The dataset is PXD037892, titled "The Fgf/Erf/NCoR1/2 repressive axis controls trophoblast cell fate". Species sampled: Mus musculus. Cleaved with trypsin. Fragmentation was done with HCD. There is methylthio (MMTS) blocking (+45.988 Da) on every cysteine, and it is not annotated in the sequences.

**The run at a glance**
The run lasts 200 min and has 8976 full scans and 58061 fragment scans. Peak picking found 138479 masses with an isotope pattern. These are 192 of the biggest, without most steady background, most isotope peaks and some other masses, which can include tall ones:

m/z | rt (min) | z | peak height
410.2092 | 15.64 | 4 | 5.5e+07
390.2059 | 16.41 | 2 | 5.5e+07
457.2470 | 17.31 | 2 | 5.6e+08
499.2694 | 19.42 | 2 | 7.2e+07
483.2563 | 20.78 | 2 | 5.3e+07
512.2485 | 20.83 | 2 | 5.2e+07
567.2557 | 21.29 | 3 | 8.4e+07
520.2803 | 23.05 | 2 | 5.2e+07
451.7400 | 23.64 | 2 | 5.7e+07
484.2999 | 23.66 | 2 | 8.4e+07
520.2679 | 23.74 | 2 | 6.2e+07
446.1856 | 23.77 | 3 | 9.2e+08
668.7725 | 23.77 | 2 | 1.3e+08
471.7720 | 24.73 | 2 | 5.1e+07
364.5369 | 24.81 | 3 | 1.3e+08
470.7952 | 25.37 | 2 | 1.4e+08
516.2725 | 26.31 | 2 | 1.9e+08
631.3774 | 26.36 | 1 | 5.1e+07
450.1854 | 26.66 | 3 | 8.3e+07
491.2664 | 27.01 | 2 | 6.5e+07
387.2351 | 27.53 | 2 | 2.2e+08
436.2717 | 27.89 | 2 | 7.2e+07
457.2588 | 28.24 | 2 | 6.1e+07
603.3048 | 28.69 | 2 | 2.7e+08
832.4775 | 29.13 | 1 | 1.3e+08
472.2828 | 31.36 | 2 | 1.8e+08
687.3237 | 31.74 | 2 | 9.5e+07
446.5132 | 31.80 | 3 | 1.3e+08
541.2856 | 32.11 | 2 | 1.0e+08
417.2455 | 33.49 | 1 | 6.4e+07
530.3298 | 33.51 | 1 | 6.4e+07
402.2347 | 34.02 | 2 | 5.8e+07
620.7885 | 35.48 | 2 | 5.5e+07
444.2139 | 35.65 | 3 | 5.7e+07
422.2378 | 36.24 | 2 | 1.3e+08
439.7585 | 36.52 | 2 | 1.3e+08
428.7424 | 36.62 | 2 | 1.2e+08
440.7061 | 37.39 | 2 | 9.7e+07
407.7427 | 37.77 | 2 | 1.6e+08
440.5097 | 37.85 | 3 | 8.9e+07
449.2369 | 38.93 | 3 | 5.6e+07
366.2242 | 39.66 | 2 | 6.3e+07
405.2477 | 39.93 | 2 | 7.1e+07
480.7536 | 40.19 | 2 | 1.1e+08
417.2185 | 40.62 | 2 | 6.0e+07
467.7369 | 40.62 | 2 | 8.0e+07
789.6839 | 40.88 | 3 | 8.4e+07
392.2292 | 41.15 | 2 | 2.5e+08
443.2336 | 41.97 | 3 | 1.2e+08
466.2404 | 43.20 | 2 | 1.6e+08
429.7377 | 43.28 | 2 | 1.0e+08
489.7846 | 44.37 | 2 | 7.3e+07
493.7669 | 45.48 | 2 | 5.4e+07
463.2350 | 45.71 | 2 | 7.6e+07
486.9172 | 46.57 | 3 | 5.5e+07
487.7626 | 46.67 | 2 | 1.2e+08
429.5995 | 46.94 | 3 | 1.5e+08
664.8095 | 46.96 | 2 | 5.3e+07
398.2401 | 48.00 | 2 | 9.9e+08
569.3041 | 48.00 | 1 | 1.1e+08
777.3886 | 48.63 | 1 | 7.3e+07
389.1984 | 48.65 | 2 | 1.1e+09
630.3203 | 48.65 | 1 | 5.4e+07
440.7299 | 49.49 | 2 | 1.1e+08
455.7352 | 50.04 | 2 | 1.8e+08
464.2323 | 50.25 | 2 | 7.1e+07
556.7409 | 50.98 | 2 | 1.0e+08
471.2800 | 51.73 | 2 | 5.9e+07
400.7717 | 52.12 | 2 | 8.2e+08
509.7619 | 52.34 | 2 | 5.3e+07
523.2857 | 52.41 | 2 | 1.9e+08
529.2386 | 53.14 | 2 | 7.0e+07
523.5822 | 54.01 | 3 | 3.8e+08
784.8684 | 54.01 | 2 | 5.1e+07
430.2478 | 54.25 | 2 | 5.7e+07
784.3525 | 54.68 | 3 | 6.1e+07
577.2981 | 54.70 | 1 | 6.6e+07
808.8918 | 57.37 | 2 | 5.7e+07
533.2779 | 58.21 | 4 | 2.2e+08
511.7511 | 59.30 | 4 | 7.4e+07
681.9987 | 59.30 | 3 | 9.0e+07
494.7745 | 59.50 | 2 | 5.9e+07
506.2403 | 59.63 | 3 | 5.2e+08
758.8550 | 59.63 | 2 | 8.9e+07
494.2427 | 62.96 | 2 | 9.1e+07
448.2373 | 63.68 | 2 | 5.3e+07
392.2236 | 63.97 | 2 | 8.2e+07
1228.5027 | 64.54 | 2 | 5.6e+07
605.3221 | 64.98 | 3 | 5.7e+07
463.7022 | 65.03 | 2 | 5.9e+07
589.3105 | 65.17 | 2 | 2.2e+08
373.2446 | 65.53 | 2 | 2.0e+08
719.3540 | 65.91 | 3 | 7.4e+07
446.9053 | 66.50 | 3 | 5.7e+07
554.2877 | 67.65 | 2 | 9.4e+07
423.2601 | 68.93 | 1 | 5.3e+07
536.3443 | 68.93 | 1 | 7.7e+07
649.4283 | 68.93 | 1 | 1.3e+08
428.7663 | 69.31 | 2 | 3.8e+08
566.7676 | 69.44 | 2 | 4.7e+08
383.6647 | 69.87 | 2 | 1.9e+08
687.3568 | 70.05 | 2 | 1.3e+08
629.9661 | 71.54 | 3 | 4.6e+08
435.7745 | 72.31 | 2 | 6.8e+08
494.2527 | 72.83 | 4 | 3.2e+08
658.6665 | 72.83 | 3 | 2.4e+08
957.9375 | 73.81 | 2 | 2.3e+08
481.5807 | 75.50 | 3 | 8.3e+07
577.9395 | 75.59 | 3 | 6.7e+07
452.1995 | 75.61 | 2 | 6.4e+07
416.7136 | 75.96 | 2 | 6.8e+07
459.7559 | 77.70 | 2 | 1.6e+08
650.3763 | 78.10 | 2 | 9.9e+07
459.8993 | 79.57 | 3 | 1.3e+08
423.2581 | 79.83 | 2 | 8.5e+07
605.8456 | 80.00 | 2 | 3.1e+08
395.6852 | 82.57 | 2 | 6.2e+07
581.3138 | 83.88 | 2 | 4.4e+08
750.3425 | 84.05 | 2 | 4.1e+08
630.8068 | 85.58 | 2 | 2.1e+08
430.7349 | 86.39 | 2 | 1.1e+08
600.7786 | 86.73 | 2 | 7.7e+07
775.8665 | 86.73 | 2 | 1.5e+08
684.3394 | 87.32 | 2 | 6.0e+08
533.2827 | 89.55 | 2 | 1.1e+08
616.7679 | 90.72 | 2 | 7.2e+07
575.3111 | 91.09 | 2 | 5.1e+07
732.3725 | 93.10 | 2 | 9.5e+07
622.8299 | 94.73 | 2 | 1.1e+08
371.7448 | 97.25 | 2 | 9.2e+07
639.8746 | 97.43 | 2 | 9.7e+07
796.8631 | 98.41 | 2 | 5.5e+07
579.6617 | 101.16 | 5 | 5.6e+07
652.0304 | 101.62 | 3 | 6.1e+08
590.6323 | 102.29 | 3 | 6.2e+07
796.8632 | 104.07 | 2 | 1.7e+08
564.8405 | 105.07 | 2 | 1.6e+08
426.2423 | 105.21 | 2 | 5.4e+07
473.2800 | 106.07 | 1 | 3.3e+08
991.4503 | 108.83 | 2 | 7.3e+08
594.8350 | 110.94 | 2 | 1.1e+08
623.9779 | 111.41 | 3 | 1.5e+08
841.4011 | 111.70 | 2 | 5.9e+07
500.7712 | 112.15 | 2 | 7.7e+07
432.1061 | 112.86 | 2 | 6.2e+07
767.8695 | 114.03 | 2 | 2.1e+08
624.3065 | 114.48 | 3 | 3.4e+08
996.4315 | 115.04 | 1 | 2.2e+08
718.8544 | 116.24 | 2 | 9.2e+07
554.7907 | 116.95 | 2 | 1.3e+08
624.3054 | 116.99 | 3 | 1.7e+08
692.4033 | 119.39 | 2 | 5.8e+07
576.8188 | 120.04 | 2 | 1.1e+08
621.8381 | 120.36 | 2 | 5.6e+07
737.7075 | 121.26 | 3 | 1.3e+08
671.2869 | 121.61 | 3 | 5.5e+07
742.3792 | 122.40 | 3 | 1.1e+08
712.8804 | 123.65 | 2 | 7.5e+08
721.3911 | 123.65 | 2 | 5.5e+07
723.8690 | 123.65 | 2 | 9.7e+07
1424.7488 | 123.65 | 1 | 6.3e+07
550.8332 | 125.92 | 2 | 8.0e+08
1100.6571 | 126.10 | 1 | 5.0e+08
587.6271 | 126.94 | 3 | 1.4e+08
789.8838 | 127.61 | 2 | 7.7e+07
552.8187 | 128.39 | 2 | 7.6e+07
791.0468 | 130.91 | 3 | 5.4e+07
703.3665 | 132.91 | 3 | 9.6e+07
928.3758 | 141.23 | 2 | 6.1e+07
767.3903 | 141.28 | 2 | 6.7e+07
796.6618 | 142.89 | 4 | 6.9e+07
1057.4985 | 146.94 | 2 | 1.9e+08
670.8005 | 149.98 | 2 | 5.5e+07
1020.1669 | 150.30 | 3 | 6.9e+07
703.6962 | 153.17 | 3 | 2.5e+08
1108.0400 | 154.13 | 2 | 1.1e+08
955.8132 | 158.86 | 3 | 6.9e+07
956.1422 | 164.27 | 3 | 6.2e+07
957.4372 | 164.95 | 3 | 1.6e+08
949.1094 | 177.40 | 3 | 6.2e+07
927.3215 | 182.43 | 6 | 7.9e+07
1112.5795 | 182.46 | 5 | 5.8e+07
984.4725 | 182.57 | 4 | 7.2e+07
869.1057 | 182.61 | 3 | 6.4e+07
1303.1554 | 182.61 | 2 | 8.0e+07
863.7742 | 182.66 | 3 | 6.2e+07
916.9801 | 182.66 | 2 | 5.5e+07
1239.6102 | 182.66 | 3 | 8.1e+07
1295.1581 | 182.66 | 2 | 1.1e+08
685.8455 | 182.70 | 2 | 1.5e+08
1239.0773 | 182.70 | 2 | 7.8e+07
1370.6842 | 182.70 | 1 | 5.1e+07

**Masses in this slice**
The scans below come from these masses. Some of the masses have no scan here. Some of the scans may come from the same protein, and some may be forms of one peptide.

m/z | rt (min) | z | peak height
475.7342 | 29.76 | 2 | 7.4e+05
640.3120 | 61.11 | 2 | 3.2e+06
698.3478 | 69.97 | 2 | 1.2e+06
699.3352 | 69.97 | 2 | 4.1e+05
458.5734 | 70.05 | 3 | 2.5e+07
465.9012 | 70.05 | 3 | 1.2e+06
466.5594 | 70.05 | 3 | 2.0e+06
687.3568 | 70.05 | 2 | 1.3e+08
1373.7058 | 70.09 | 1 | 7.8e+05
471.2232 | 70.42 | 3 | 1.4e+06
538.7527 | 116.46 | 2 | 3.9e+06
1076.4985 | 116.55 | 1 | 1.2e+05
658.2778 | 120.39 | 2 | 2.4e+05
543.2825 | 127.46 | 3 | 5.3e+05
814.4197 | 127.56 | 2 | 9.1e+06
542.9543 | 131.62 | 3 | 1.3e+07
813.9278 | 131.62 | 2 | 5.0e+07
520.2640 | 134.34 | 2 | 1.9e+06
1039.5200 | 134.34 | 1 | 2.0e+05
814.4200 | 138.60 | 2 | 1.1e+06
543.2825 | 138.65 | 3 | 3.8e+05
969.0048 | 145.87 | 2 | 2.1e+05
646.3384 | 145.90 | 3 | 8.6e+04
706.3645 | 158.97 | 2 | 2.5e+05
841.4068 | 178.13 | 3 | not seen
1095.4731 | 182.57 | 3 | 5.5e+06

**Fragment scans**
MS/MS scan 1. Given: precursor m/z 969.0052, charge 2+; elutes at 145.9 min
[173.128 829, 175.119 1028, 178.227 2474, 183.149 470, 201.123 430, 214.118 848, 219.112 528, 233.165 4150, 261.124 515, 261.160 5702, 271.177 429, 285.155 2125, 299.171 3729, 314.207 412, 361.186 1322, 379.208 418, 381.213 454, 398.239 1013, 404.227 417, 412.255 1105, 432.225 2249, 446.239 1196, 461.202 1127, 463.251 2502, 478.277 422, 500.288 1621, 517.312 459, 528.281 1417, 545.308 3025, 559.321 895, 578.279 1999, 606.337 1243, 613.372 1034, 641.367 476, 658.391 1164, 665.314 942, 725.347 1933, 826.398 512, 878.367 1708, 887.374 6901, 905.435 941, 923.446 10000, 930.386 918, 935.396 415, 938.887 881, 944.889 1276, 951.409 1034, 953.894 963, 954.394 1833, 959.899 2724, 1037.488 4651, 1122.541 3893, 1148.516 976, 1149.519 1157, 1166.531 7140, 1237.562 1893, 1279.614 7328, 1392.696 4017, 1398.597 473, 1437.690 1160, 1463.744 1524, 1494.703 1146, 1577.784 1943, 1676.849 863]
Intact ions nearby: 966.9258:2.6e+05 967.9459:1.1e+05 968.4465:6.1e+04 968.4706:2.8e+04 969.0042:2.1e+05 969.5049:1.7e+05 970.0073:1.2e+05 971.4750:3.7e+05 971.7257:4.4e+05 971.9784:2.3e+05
Candidate peptides:
  IFVNALIENPTFDSQTK (confident)
Explained peaks: y4 (463.251), y5 (578.279), y6 (725.347), y7 (826.398), y8 (923.446), y9 (1037.488), y10 (1166.531), y11 (1279.614), y12 (1392.696), y13 (1463.744), y14 (1577.784), y15 (1676.849), b2 (261.160), b5 (545.308), b6 (658.391), y8-H2O (905.435), y10-H2O (1148.516), b5-NH3 (528.281), b6-NH3 (641.367), a2 (233.165), a5 (517.312), internal VN (214.118), internal VNA (285.155), internal NAL (299.171), internal FVN (361.186), internal VNAL (398.239), internal NALI (412.255), internal FVNA (432.225), internal PTFD (461.202), y10-H2O 13C (1149.519)

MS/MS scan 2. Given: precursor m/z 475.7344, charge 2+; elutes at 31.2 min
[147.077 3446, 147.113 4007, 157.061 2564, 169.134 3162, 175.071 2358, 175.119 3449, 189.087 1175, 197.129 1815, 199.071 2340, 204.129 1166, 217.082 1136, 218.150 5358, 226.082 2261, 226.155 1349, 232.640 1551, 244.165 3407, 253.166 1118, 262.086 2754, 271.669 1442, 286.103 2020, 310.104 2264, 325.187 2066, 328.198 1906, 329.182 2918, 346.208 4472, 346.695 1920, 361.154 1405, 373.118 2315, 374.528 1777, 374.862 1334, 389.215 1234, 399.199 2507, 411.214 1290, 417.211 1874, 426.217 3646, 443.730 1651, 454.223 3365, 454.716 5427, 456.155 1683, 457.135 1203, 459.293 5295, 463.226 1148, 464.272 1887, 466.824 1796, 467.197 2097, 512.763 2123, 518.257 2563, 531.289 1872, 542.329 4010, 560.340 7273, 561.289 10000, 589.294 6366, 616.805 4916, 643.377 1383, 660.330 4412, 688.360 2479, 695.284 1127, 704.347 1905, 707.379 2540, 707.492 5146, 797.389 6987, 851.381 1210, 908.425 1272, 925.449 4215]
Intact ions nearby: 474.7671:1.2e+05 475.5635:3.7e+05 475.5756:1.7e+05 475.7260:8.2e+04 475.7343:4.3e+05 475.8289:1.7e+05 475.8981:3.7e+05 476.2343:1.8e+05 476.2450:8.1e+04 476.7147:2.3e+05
Candidate peptides:
  ENM[Oxidation]TLQAK (confident)
Explained peaks: y1 (147.113), y2 (218.150), y3 (346.208), y4 (459.293), y5 (560.340), y6 (707.379), y7 2+ (411.214), y3-H2O (328.198), y3-NH3 (329.182), y5-H2O (542.329), y5-H2O 2+ (271.669), y6-CH4SO (643.377), b2-H2O (226.082), b3-H2O (373.118)

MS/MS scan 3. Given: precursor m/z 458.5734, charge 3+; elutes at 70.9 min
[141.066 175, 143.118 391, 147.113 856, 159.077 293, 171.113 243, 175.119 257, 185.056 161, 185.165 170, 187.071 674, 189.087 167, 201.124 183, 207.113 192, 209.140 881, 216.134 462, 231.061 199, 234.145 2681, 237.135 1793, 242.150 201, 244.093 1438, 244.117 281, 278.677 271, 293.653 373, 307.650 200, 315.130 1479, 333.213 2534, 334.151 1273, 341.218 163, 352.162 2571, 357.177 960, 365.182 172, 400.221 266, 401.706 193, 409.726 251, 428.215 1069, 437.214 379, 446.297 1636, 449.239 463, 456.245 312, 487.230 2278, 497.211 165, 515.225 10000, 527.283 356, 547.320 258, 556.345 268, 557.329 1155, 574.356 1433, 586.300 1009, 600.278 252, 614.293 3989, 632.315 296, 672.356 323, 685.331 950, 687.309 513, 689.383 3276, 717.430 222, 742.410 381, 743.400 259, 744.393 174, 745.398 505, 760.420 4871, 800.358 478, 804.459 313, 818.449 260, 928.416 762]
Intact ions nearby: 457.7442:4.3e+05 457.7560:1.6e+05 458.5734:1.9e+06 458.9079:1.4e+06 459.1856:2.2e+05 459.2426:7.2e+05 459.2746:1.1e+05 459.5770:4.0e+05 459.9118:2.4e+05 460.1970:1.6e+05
Candidate peptides:
  HVDYVADQIVSK (confident)
Explained peaks: y1 (147.113), y2 (234.145), y3 (333.213), y4 (446.297), y5 (574.356), y6 (689.383), y7 (760.420), b2 (237.135), b3 (352.162), b4 (515.225), b5 (614.293), b5 2+ (307.650), b6 (685.331), b7 (800.358), b8 (928.416), y2-H2O (216.134), y5-H2O (556.345), y5-NH3 (557.329), y5-H2O 2+ (278.677), y6-NH3 (672.356), y7-H2O (742.410), y7-NH3 (743.400), b3-H2O (334.151), b4-H2O (497.211), a2 (209.140), a4 (487.230), a5 (586.300), internal VA-CO (143.118), internal AD-CO (159.077), internal VA (171.113), internal AD (187.071), internal QI (242.150), internal DQ (244.093), internal ADQ (315.130), internal QIV (341.218), internal DQI (357.177), internal ADQI (428.215), internal DQIV (456.245)

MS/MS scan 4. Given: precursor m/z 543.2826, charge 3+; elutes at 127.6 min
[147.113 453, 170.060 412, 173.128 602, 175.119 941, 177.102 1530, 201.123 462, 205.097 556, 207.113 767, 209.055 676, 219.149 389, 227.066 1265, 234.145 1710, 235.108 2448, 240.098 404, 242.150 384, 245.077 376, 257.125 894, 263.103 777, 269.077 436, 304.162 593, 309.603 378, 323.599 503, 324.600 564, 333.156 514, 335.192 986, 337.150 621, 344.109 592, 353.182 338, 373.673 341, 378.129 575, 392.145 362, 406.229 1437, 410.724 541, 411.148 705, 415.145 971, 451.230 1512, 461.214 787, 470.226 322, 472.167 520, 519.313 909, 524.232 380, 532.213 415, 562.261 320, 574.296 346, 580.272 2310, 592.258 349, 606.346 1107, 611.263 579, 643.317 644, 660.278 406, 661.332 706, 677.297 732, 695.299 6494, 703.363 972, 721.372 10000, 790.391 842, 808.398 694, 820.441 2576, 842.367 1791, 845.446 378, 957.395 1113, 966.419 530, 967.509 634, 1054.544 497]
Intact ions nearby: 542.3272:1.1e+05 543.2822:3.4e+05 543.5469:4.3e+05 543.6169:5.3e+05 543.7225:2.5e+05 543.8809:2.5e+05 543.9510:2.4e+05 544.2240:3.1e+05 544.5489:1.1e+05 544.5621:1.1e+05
Candidate peptides:
  GFQQISFVN[Deamidated]SIATSK (confident)
Explained peaks: y1 (147.113), y2 (234.145), y3 (335.192), y4 (406.229), y5 (519.313), y6 (606.346), y7 (721.372), y8 (820.441), y8 2+ (410.724), y9 (967.509), y10 (1054.544), b2 (205.097), b3 (333.156), b4 (461.214), b5 (574.296), b6 (661.332), b7 (808.398), y7-H2O (703.363), b6-H2O (643.317), b7-H2O (790.391), a2 (177.102), internal IS-CO (173.128), internal IS (201.123), internal SF-CO (207.113), internal SF (235.108), internal QI (242.150), internal QQ (257.125)

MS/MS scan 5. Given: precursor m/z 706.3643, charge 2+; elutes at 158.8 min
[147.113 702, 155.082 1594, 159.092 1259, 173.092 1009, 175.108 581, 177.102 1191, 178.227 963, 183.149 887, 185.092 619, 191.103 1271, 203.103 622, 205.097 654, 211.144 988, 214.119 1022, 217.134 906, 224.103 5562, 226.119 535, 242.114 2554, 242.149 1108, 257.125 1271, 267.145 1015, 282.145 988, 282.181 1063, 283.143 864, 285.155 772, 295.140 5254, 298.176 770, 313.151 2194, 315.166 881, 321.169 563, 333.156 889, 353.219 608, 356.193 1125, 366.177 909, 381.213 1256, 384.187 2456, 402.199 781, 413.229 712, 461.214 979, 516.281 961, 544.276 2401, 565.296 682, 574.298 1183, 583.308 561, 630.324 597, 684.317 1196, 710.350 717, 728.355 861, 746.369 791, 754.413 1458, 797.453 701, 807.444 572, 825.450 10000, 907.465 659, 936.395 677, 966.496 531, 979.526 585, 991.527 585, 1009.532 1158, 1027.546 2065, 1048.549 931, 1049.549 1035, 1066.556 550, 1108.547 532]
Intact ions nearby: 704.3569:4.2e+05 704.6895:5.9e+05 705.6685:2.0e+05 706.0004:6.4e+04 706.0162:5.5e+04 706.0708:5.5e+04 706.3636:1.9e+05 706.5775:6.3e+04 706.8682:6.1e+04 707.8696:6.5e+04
Against scan 4, the neutral mass is about 216.11 Da lighter. The peaks in common include scan 4's b2, b3, b4 and b5.
Candidate peptides:
  GFQQISFVNSIAT (probable)
Explained peaks: y2 (191.103), b2 (205.097), b3 (333.156), b4 (461.214), b5 (574.298), b8 (907.465), b10 (1108.547), y2-H2O (173.092), a2 (177.102)

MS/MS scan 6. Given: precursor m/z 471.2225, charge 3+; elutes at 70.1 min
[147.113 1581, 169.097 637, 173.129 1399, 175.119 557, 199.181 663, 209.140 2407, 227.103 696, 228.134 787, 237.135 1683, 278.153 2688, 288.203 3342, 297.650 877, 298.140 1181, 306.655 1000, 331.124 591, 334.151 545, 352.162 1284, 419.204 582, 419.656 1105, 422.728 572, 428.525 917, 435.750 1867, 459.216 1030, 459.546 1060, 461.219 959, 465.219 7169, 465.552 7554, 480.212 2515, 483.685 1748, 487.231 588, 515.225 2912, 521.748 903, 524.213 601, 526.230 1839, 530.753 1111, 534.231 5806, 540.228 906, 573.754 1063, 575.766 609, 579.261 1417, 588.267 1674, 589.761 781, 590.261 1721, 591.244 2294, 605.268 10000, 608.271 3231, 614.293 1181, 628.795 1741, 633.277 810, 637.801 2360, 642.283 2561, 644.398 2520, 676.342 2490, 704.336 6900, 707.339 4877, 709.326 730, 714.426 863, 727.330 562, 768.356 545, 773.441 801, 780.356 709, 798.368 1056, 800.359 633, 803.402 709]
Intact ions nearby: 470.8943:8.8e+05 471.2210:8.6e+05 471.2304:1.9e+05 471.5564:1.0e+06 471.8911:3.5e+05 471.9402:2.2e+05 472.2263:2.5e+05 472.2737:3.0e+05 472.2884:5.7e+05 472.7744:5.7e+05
Compared with scan 3, the neutral mass is about 37.95 Da heavier. Recurring here: scan 3's b2, b3, b4, b5 and y1. Shifted by that mass: that scan's y6 to 727.330, y7 to 798.368.
Candidate peptides:
  HVDYVADQIVSK plus a calcium ion in place of two protons (+37.947 Da), site not determined (probable)
Explained peaks: y1 (147.113), y6 (727.330), y7 (798.368), y9 2+ (530.753), y10 2+ (588.267), y11 2+ (637.801), b2 (237.135), b3 (352.162), b4 (515.225), b5 (614.293), b7 2+ (419.656), b8 2+ (483.685), b9 2+ (540.228), b10 2+ (589.761), b11 2+ (633.277), y6-H2O (709.326), y7-H2O (780.356), y9-H2O 2+ (521.748), y10-H2O 2+ (579.261), y11-H2O 2+ (628.795), b3-H2O (334.151), a2 (209.140), a4 (487.231), precursor-H2O 3+ (465.219), precursor-NH3 3+ (465.552)

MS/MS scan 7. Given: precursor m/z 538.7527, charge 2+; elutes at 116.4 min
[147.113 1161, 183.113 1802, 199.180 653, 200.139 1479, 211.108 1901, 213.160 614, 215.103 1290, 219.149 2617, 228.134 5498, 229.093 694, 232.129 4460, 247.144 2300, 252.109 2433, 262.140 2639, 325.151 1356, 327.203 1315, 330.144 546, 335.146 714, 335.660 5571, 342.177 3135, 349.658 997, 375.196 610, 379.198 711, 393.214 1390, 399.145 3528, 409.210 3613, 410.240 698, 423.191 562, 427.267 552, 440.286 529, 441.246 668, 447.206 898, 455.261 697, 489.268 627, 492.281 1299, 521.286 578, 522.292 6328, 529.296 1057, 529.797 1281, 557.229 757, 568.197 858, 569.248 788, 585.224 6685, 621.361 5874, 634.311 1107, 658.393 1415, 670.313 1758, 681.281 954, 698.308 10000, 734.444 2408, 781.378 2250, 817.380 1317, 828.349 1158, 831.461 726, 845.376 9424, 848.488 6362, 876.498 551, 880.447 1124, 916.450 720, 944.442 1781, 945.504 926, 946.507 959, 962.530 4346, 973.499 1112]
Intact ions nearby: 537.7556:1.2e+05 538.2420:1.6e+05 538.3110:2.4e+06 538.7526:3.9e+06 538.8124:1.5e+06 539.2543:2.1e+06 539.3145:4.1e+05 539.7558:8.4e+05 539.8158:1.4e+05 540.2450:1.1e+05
Candidate peptides:
  NHM[Oxidation]WIFVN (confident)
Explained peaks: y2 (232.129), y3 (379.198), y4 (492.281), b2 (252.109), b3 (399.145), b4 (585.224), b5 (698.308), b5 2+ (349.658), b6 (845.376), b6 2+ (423.191), b7 (944.442), y2-NH3 (215.103), b3-CH4SO (335.146), b4-NH3 (568.197), b5-CH4SO (634.311), b5-NH3 (681.281), b6-CH4SO (781.378), b6-NH3 (828.349), b7-CH4SO (880.447), a4 (557.229), a5 (670.313), a6 (817.380), a7 (916.450), internal M[Oxidation]WI (447.206)

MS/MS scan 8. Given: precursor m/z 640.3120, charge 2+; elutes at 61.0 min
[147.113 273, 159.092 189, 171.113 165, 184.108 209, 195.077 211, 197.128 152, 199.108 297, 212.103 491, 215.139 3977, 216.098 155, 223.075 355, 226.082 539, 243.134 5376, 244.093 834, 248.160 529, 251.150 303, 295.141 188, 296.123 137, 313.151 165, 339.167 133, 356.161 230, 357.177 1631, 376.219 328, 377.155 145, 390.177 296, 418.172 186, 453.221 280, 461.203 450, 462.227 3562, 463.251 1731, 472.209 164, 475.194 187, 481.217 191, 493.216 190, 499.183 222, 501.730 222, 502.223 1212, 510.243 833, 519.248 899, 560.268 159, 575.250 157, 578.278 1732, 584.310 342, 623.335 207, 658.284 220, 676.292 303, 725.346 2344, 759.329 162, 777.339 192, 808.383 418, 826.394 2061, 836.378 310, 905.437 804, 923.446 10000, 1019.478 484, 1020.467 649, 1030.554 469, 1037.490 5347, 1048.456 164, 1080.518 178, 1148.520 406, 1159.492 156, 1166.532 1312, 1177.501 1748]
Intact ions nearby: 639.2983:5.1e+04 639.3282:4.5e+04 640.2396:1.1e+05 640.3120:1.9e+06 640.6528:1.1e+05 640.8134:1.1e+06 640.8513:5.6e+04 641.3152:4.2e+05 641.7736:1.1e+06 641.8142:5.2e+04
Against scan 1, this peptide measures about 657.39 Da lighter. The peaks in common include that scan's y4, y5, y6, y7, y8, y9 and y10.
Candidate peptides:
  IENPTFDSQTK (confident)
Explained peaks: y1 (147.113), y2 (248.160), y3 (376.219), y4 (463.251), y5 (578.278), y6 (725.346), y7 (826.394), y8 (923.446), y8 2+ (462.227), y9 (1037.490), y9 2+ (519.248), y10 (1166.532), b2 (243.134), b3 (357.177), y5-H2O (560.268), y7-H2O (808.383), y8-H2O (905.437), y8-H2O 2+ (453.221), y9-H2O (1019.478), y9-NH3 (1020.467), y9-H2O 2+ (510.243), y10-H2O (1148.520), b3-H2O (339.167), a2 (215.139), internal PT-CO (171.113), internal NP-CO (184.108), internal PT (199.108), internal NP (212.103), internal SQ (216.098), internal EN-H2O (226.082), internal EN (244.093), internal NPT-H2O (295.141), internal NPT (313.151), internal PTFD (461.203), internal PTFDSQ (676.292)

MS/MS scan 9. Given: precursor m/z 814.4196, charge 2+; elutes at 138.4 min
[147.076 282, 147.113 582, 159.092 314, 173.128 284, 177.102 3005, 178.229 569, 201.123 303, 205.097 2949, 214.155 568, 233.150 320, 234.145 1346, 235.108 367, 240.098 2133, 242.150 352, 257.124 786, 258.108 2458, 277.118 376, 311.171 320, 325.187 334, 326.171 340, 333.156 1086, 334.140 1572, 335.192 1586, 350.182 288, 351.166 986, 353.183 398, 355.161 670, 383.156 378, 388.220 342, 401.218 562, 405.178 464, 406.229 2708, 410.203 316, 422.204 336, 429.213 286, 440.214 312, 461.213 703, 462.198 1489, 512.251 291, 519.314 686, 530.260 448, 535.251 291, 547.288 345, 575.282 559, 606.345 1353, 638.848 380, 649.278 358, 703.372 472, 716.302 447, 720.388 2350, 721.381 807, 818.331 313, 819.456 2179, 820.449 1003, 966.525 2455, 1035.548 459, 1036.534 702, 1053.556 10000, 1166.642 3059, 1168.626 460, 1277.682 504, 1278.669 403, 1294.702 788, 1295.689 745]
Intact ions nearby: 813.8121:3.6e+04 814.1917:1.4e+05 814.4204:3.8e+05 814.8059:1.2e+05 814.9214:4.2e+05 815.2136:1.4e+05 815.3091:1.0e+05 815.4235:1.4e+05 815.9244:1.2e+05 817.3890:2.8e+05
The same neutral mass as scan 4, in a different charge state, but 11 min later. A modification may sit on another residue here, which would move the fragments between the two sites. Shared peaks include that scan's b2, y1, y2, y3, y4, y5 and y6.
Candidate peptides:
  GFQ[Deamidated]QISFVNSIATSK (likely)
  GFQQ[Deamidated]ISFVNSIATSK (unlikely)
Explained peaks (best match): y1 (147.113), y2 (234.145), y3 (335.192), y4 (406.229), y5 (519.314), y6 (606.345), y7 (720.388), y8 (819.456), y9 (966.525), y10 (1053.556), y11 (1166.642), y12 (1294.702), b2 (205.097), b3 (334.140), b4 (462.198), b5 (575.282), y4-H2O (388.220), y10-H2O (1035.548), y10-NH3 (1036.534), y12-NH3 (1277.682), y12-H2O 2+ (638.848), a2 (177.102), a5 (547.288), internal IS-CO (173.128), internal IS (201.123), internal QI-CO (214.155), internal SF (235.108), internal QI (242.150), internal Q[Deamidated]Q (258.108), internal FQ[Deamidated] (277.118), internal FQ[Deamidated]Q (405.178)

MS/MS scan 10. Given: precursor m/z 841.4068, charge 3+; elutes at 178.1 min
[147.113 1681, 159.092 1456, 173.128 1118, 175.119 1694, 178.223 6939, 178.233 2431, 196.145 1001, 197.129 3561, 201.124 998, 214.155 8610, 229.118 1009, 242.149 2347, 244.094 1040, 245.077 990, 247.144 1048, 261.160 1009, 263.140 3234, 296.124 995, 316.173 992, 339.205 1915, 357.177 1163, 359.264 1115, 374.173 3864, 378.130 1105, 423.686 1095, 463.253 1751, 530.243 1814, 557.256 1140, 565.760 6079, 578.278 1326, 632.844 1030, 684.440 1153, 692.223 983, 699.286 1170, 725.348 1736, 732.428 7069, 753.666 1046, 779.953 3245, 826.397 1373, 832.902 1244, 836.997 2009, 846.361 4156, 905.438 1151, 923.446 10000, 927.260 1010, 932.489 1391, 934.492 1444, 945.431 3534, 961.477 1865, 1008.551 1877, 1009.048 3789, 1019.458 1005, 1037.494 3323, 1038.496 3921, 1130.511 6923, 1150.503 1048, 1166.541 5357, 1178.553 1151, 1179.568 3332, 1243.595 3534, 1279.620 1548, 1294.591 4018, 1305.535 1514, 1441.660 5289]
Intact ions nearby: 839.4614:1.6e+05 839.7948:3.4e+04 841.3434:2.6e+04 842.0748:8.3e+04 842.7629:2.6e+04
Compared with scan 1, this peptide measures about 585.20 Da heavier. Recurring here: scan 1's y4, y5, y6, y7, y8, y9, y10 and y11. Shifted by that mass: that scan's b2 to 846.361 (b6 here), b5 to 1130.511 (b9 here), b6 to 1243.595 (b10 here).
Candidate peptides:
  N[Deamidated]HM[Oxidation]WIFVNALIENPTFDSQTK (probable)
Explained peaks: y1 (147.113), y4 (463.253), y5 (578.278), y6 (725.348), y7 (826.397), y8 (923.446), y9 (1037.494), y10 (1166.541), y11 (1279.620), b6 (846.361), b6 2+ (423.686), b7 (945.431), b8 2+ (530.243), b9 (1130.511), b9 2+ (565.760), b10 (1243.595), y8-H2O (905.438), internal IEN (357.177), imm. W (159.092), y9 13C (1038.496)

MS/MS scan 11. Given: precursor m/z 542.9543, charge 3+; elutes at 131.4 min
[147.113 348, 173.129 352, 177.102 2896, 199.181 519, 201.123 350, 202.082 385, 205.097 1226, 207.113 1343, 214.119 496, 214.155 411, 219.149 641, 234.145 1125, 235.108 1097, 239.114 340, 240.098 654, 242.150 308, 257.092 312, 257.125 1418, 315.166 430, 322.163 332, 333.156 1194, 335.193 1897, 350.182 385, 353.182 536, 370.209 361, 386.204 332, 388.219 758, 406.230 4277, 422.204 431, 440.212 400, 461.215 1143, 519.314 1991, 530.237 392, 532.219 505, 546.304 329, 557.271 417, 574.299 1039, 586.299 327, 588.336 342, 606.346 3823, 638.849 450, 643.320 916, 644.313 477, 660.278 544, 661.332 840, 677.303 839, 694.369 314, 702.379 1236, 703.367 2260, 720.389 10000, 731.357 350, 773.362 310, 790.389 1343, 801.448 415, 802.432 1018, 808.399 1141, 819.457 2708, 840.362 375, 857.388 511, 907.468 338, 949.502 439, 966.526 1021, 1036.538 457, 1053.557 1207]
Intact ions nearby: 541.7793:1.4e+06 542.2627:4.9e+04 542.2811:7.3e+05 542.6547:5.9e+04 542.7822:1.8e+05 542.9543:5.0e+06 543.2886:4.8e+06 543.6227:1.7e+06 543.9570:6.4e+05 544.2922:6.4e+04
Compared with scan 4, the neutral mass is about 0.98 Da lighter. Shared peaks include that scan's b6, b7, y1, y2, y3, y4, y5 and y6. Moved by the same mass: scan 4's y7 to 720.389, y8 to 819.457, y9 to 966.526, y10 to 1053.557.
Candidate peptides:
  GFQQISFVNSIATSK (confident)
Explained peaks: y1 (147.113), y2 (234.145), y3 (335.193), y4 (406.230), y5 (519.314), y6 (606.346), y7 (720.389), y8 (819.457), y9 (966.526), y10 (1053.557), b2 (205.097), b3 (333.156), b4 (461.215), b5 (574.299), b6 (661.332), b7 (808.399), b8 (907.468), y4-H2O (388.219), y6-H2O (588.336), y7-H2O (702.379), y7-NH3 (703.367), y8-H2O (801.448), y8-NH3 (802.432), y9-NH3 (949.502), y10-NH3 (1036.538), y12-H2O 2+ (638.849), b5-NH3 (557.271), b6-H2O (643.320), b7-H2O (790.389), a2 (177.102), a5 (546.304), internal IS-CO (173.129), internal IS (201.123), internal NS (202.082), internal SF-CO (207.113), internal VN (214.119), internal QI-CO (214.155), internal SF (235.108), internal QI (242.150), internal QQ (257.125), internal NSI (315.166), internal QQI (370.209), internal NSIA (386.204)

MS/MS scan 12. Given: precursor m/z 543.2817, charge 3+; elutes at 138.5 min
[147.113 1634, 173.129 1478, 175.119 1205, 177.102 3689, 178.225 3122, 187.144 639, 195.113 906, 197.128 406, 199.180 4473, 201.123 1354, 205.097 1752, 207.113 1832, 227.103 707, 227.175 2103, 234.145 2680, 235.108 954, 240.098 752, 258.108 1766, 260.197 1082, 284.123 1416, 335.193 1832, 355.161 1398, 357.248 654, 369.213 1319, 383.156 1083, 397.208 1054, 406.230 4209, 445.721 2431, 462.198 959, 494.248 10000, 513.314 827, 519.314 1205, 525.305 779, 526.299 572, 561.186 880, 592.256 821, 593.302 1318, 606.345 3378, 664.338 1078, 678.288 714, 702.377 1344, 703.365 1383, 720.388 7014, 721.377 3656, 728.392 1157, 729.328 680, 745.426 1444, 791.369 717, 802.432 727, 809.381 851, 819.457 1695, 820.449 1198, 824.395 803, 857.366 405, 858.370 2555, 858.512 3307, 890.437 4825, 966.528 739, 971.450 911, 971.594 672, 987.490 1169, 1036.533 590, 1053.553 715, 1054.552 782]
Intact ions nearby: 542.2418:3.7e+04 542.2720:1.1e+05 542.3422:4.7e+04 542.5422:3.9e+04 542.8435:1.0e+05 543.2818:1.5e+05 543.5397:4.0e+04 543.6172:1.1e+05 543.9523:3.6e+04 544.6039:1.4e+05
Same precursor as scan 4, but 11 min later. A modification may sit on another residue here, which would move the fragments between the two sites. The peaks in common include that scan's b2, y1, y2, y3, y4, y5 and y6.
Candidate peptides:
  GFQQ[Deamidated]ISFVNSIATSK (possible)
  GFQ[Deamidated]QISFVNSIATSK (possible)
Explained peaks (best match): y1 (147.113), y2 (234.145), y3 (335.193), y4 (406.230), y5 (519.314), y6 (606.345), y7 (720.388), y8 (819.457), y9 (966.528), y10 (1053.553), b2 (205.097), b4 (462.198), b7 (809.381), y7-H2O (702.377), y7-NH3 (703.365), y8-NH3 (802.432), y10-NH3 (1036.533), b7-H2O (791.369), b8-H2O (890.437), a2 (177.102), y10 13C (1054.552)

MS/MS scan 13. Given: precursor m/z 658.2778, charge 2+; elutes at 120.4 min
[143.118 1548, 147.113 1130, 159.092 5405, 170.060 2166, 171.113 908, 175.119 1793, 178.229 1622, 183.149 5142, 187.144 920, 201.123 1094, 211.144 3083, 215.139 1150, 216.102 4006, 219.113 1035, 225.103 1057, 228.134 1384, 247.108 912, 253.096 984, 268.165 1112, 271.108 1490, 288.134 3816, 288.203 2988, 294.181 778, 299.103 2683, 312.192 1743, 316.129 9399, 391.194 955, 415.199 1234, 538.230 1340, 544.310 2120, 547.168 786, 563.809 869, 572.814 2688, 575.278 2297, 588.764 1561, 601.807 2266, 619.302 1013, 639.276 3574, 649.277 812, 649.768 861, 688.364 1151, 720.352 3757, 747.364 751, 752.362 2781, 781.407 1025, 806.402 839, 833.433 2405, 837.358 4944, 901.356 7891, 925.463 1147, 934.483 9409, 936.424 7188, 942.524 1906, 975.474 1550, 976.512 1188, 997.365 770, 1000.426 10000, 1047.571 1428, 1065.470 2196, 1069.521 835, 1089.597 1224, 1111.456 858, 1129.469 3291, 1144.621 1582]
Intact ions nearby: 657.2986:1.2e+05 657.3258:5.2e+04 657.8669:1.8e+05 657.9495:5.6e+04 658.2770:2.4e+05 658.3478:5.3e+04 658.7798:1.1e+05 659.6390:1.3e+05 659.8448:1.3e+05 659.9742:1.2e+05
Candidate peptides:
  WEVCLTM[Oxidation]SER (confident)
Explained peaks: y1 (175.119), y3 (391.194), y4 (538.230), y5 (639.276), y6 (752.362), y7 (901.356), y8 (1000.426), y9 (1129.469), b2 (316.129), b3 (415.199), y5-CH4SO (575.278), y6-CH4SO (688.364), y7-CH4SO (837.358), y8-CH4SO (936.424), y9-CH4SO (1065.470), y9-H2O (1111.456), a2 (288.134), precursor-H2O 2+ (649.277), precursor-NH3 2+ (649.768), imm. W (159.092)

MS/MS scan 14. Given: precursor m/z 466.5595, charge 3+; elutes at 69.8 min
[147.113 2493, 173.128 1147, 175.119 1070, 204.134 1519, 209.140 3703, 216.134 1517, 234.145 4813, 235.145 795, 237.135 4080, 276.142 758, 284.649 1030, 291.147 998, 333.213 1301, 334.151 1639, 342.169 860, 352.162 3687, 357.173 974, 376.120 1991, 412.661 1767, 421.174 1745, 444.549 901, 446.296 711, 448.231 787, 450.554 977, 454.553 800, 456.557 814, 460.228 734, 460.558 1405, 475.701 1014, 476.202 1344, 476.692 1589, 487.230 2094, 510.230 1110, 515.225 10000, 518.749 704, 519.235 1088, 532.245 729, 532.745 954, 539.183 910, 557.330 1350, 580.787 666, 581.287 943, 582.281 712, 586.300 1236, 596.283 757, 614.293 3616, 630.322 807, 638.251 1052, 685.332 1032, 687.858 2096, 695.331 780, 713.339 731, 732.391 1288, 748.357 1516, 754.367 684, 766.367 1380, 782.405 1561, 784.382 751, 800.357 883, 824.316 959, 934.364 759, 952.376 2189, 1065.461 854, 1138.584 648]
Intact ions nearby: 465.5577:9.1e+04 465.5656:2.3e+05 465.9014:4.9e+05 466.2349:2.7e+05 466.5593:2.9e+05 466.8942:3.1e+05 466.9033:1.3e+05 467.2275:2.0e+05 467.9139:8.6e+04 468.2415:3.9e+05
Relative to scan 3, this peptide measures about 23.96 Da heavier. Recurring here: that scan's b3, b4, b5, b6, y1, y2, y3 and y4. Moved by the same mass: scan 3's b7 to 824.316, b8 to 952.376, y6 to 713.339, y7 to 784.382.
Candidate peptides:
  HVDYVADQIVSK + an aluminium ion in place of three protons (+23.958 Da) (site open) (probable)
Explained peaks: y1 (147.113), y2 (234.145), y3 (333.213), y4 (446.296), y6 (713.339), y6 2+ (357.173), y7 (784.382), b2 (237.135), b3 (352.162), b4 (515.225), b5 (614.293), b6 (685.332), b7 (824.316), b7 2+ (412.661), b8 (952.376), b8 2+ (476.692), b9 (1065.461), y2-H2O (216.134), y5-NH3 (557.330), y6-H2O (695.331), y7-H2O (766.367), b3-H2O (334.151), b5-H2O (596.283), b8-H2O (934.364), a2 (209.140), a4 (487.230), a5 (586.300), precursor-H2O 3+ (460.558)

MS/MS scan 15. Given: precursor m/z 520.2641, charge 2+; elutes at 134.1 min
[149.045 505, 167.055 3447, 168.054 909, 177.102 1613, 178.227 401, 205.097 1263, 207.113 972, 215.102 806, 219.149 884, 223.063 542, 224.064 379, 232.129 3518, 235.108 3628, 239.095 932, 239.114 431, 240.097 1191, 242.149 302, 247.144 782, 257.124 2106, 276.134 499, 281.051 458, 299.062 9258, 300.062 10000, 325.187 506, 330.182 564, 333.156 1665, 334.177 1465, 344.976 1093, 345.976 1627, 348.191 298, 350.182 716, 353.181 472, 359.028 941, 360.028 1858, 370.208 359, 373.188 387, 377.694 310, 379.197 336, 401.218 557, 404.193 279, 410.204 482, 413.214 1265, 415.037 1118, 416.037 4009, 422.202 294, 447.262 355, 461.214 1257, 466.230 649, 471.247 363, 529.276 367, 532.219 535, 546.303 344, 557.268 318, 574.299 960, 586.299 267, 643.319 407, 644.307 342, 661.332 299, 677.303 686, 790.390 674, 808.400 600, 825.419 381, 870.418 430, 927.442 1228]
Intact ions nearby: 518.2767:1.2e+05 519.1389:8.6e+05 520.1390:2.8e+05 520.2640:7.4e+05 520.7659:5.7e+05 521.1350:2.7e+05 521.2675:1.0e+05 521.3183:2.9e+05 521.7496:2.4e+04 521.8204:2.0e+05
Relative to scan 5, the neutral mass is about 372.20 Da lighter. The peaks in common include scan 5's b2, b3, b4 and b5.
Candidate peptides:
  GFQQISFVN (confident)
Explained peaks: y2 (232.129), y3 (379.197), y4 (466.230), b2 (205.097), b3 (333.156), b4 (461.214), b5 (574.299), b6 (661.332), b7 (808.400), y2-NH3 (215.102), b5-NH3 (557.268), b6-H2O (643.319), b6-NH3 (644.307), b7-H2O (790.390), a2 (177.102), a5 (546.303)

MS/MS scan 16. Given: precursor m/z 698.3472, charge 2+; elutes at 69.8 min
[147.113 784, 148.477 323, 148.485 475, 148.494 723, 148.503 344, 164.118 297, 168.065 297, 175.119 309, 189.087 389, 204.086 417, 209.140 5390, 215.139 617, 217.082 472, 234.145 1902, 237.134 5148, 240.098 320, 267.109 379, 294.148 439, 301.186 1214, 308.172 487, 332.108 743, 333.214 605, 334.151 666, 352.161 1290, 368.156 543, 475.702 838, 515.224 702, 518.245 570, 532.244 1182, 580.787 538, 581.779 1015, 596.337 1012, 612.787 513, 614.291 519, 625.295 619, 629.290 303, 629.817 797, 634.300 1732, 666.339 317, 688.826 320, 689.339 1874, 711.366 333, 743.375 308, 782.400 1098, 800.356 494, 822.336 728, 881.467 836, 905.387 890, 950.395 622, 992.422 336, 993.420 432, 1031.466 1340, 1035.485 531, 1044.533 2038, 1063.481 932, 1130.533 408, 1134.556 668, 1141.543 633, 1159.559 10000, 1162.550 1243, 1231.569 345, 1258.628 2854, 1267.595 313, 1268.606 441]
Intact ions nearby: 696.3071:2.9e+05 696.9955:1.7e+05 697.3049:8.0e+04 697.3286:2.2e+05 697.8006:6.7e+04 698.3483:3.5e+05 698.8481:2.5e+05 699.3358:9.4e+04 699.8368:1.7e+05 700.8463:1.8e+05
Compared with scan 3, this peptide measures about 21.98 Da heavier. The peaks in common include scan 3's b2, b3, b4, b5, y1, y2 and y3. Shifted by that mass: that scan's b7 to 822.336, b8 to 950.395, y6 to 711.366, y7 to 782.400.
Candidate peptides:
  HVDYVADQIVSK and a sodium ion in place of a proton (+21.982 Da), position not fixed by the fragments (probable)
Explained peaks: y1 (147.113), y2 (234.145), y3 (333.214), y6 (711.366), y7 (782.400), y8 (881.467), y9 (1044.533), y10 (1159.559), y11 (1258.628), y11 2+ (629.817), b2 (237.134), b3 (352.161), b4 (515.224), b5 (614.291), b7 (822.336), b8 (950.395), b8 2+ (475.702), b9 (1063.481), b9 2+ (532.244), b10 (1162.550), b10 2+ (581.779), b11 2+ (625.295), y10-H2O (1141.543), b3-H2O (334.151), b11-H2O (1231.569), a2 (209.140), a9 (1035.485), a10 (1134.556), precursor-H2O 2+ (689.339)

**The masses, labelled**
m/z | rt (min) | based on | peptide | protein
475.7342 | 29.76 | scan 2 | ENM[Oxidation]TLQAK | Top2a
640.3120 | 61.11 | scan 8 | IENPTFDSQTK | Top2a (or a close relative)
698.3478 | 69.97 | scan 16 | HVDYVADQIVSK, carrying a sodium ion in place of a proton (+21.982 Da) at an undetermined site | Top2a
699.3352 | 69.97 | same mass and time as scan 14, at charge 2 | HVDYVADQIVSK, carrying an aluminium ion in place of three protons (+23.958 Da) at an undetermined site | Top2a
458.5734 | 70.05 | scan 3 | HVDYVADQIVSK | Top2a
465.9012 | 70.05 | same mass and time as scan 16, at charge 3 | HVDYVADQIVSK with a sodium ion in place of a proton (+21.982 Da); the site is not settled | Top2a
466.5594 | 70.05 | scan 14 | HVDYVADQIVSK with an aluminium ion in place of three protons (+23.958 Da) (unlocalised) | Top2a
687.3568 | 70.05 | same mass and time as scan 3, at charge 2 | HVDYVADQIVSK | Top2a
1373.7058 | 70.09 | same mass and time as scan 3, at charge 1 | HVDYVADQIVSK | Top2a
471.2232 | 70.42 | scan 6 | HVDYVADQIVSK, carrying a calcium ion in place of two protons (+37.947 Da) at an undetermined site | Top2a
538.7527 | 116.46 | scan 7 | NHM[Oxidation]WIFVN | Top2a
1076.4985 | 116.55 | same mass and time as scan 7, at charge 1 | NHM[Oxidation]WIFVN | Top2a
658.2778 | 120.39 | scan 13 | WEVCLTM[Oxidation]SER | Top2a
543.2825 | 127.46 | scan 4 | GFQQISFVN[Deamidated]SIATSK | Top2a
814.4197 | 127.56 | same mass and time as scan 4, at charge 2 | GFQQISFVN[Deamidated]SIATSK | Top2a
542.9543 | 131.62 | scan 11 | GFQQISFVNSIATSK | Top2a
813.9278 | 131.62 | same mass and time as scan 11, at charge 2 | GFQQISFVNSIATSK | Top2a
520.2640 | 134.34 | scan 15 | GFQQISFVN | Top2a (or a close relative)
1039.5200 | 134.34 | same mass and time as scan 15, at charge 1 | GFQQISFVN | Top2a (or a close relative)
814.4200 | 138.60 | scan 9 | GFQ[Deamidated]QISFVNSIATSK (site uncertain) | Top2a
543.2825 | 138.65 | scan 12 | GFQQ[Deamidated]ISFVNSIATSK (site uncertain) | Top2a
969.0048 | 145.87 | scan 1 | IFVNALIENPTFDSQTK | Top2a
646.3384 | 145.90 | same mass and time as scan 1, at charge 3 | IFVNALIENPTFDSQTK | Top2a
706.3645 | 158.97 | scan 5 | GFQQISFVNSIAT | Top2a (or a close relative)
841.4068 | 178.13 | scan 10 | N[Deamidated]HM[Oxidation]WIFVNALIENPTFDSQTK | Top2a
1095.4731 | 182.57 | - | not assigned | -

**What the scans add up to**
- Scans 1, 2, 3, 4, 5, 6, 7, 8, 9, 10, 11, 12, 13, 14, 15 and 16: 10 peptides of DNA topoisomerase 2-alpha (Top2a, Q01320). These scans cover residues 296-320, 324-335 and 357-385 of its 1528 residues. 3 of the peptides could also come from a close relative.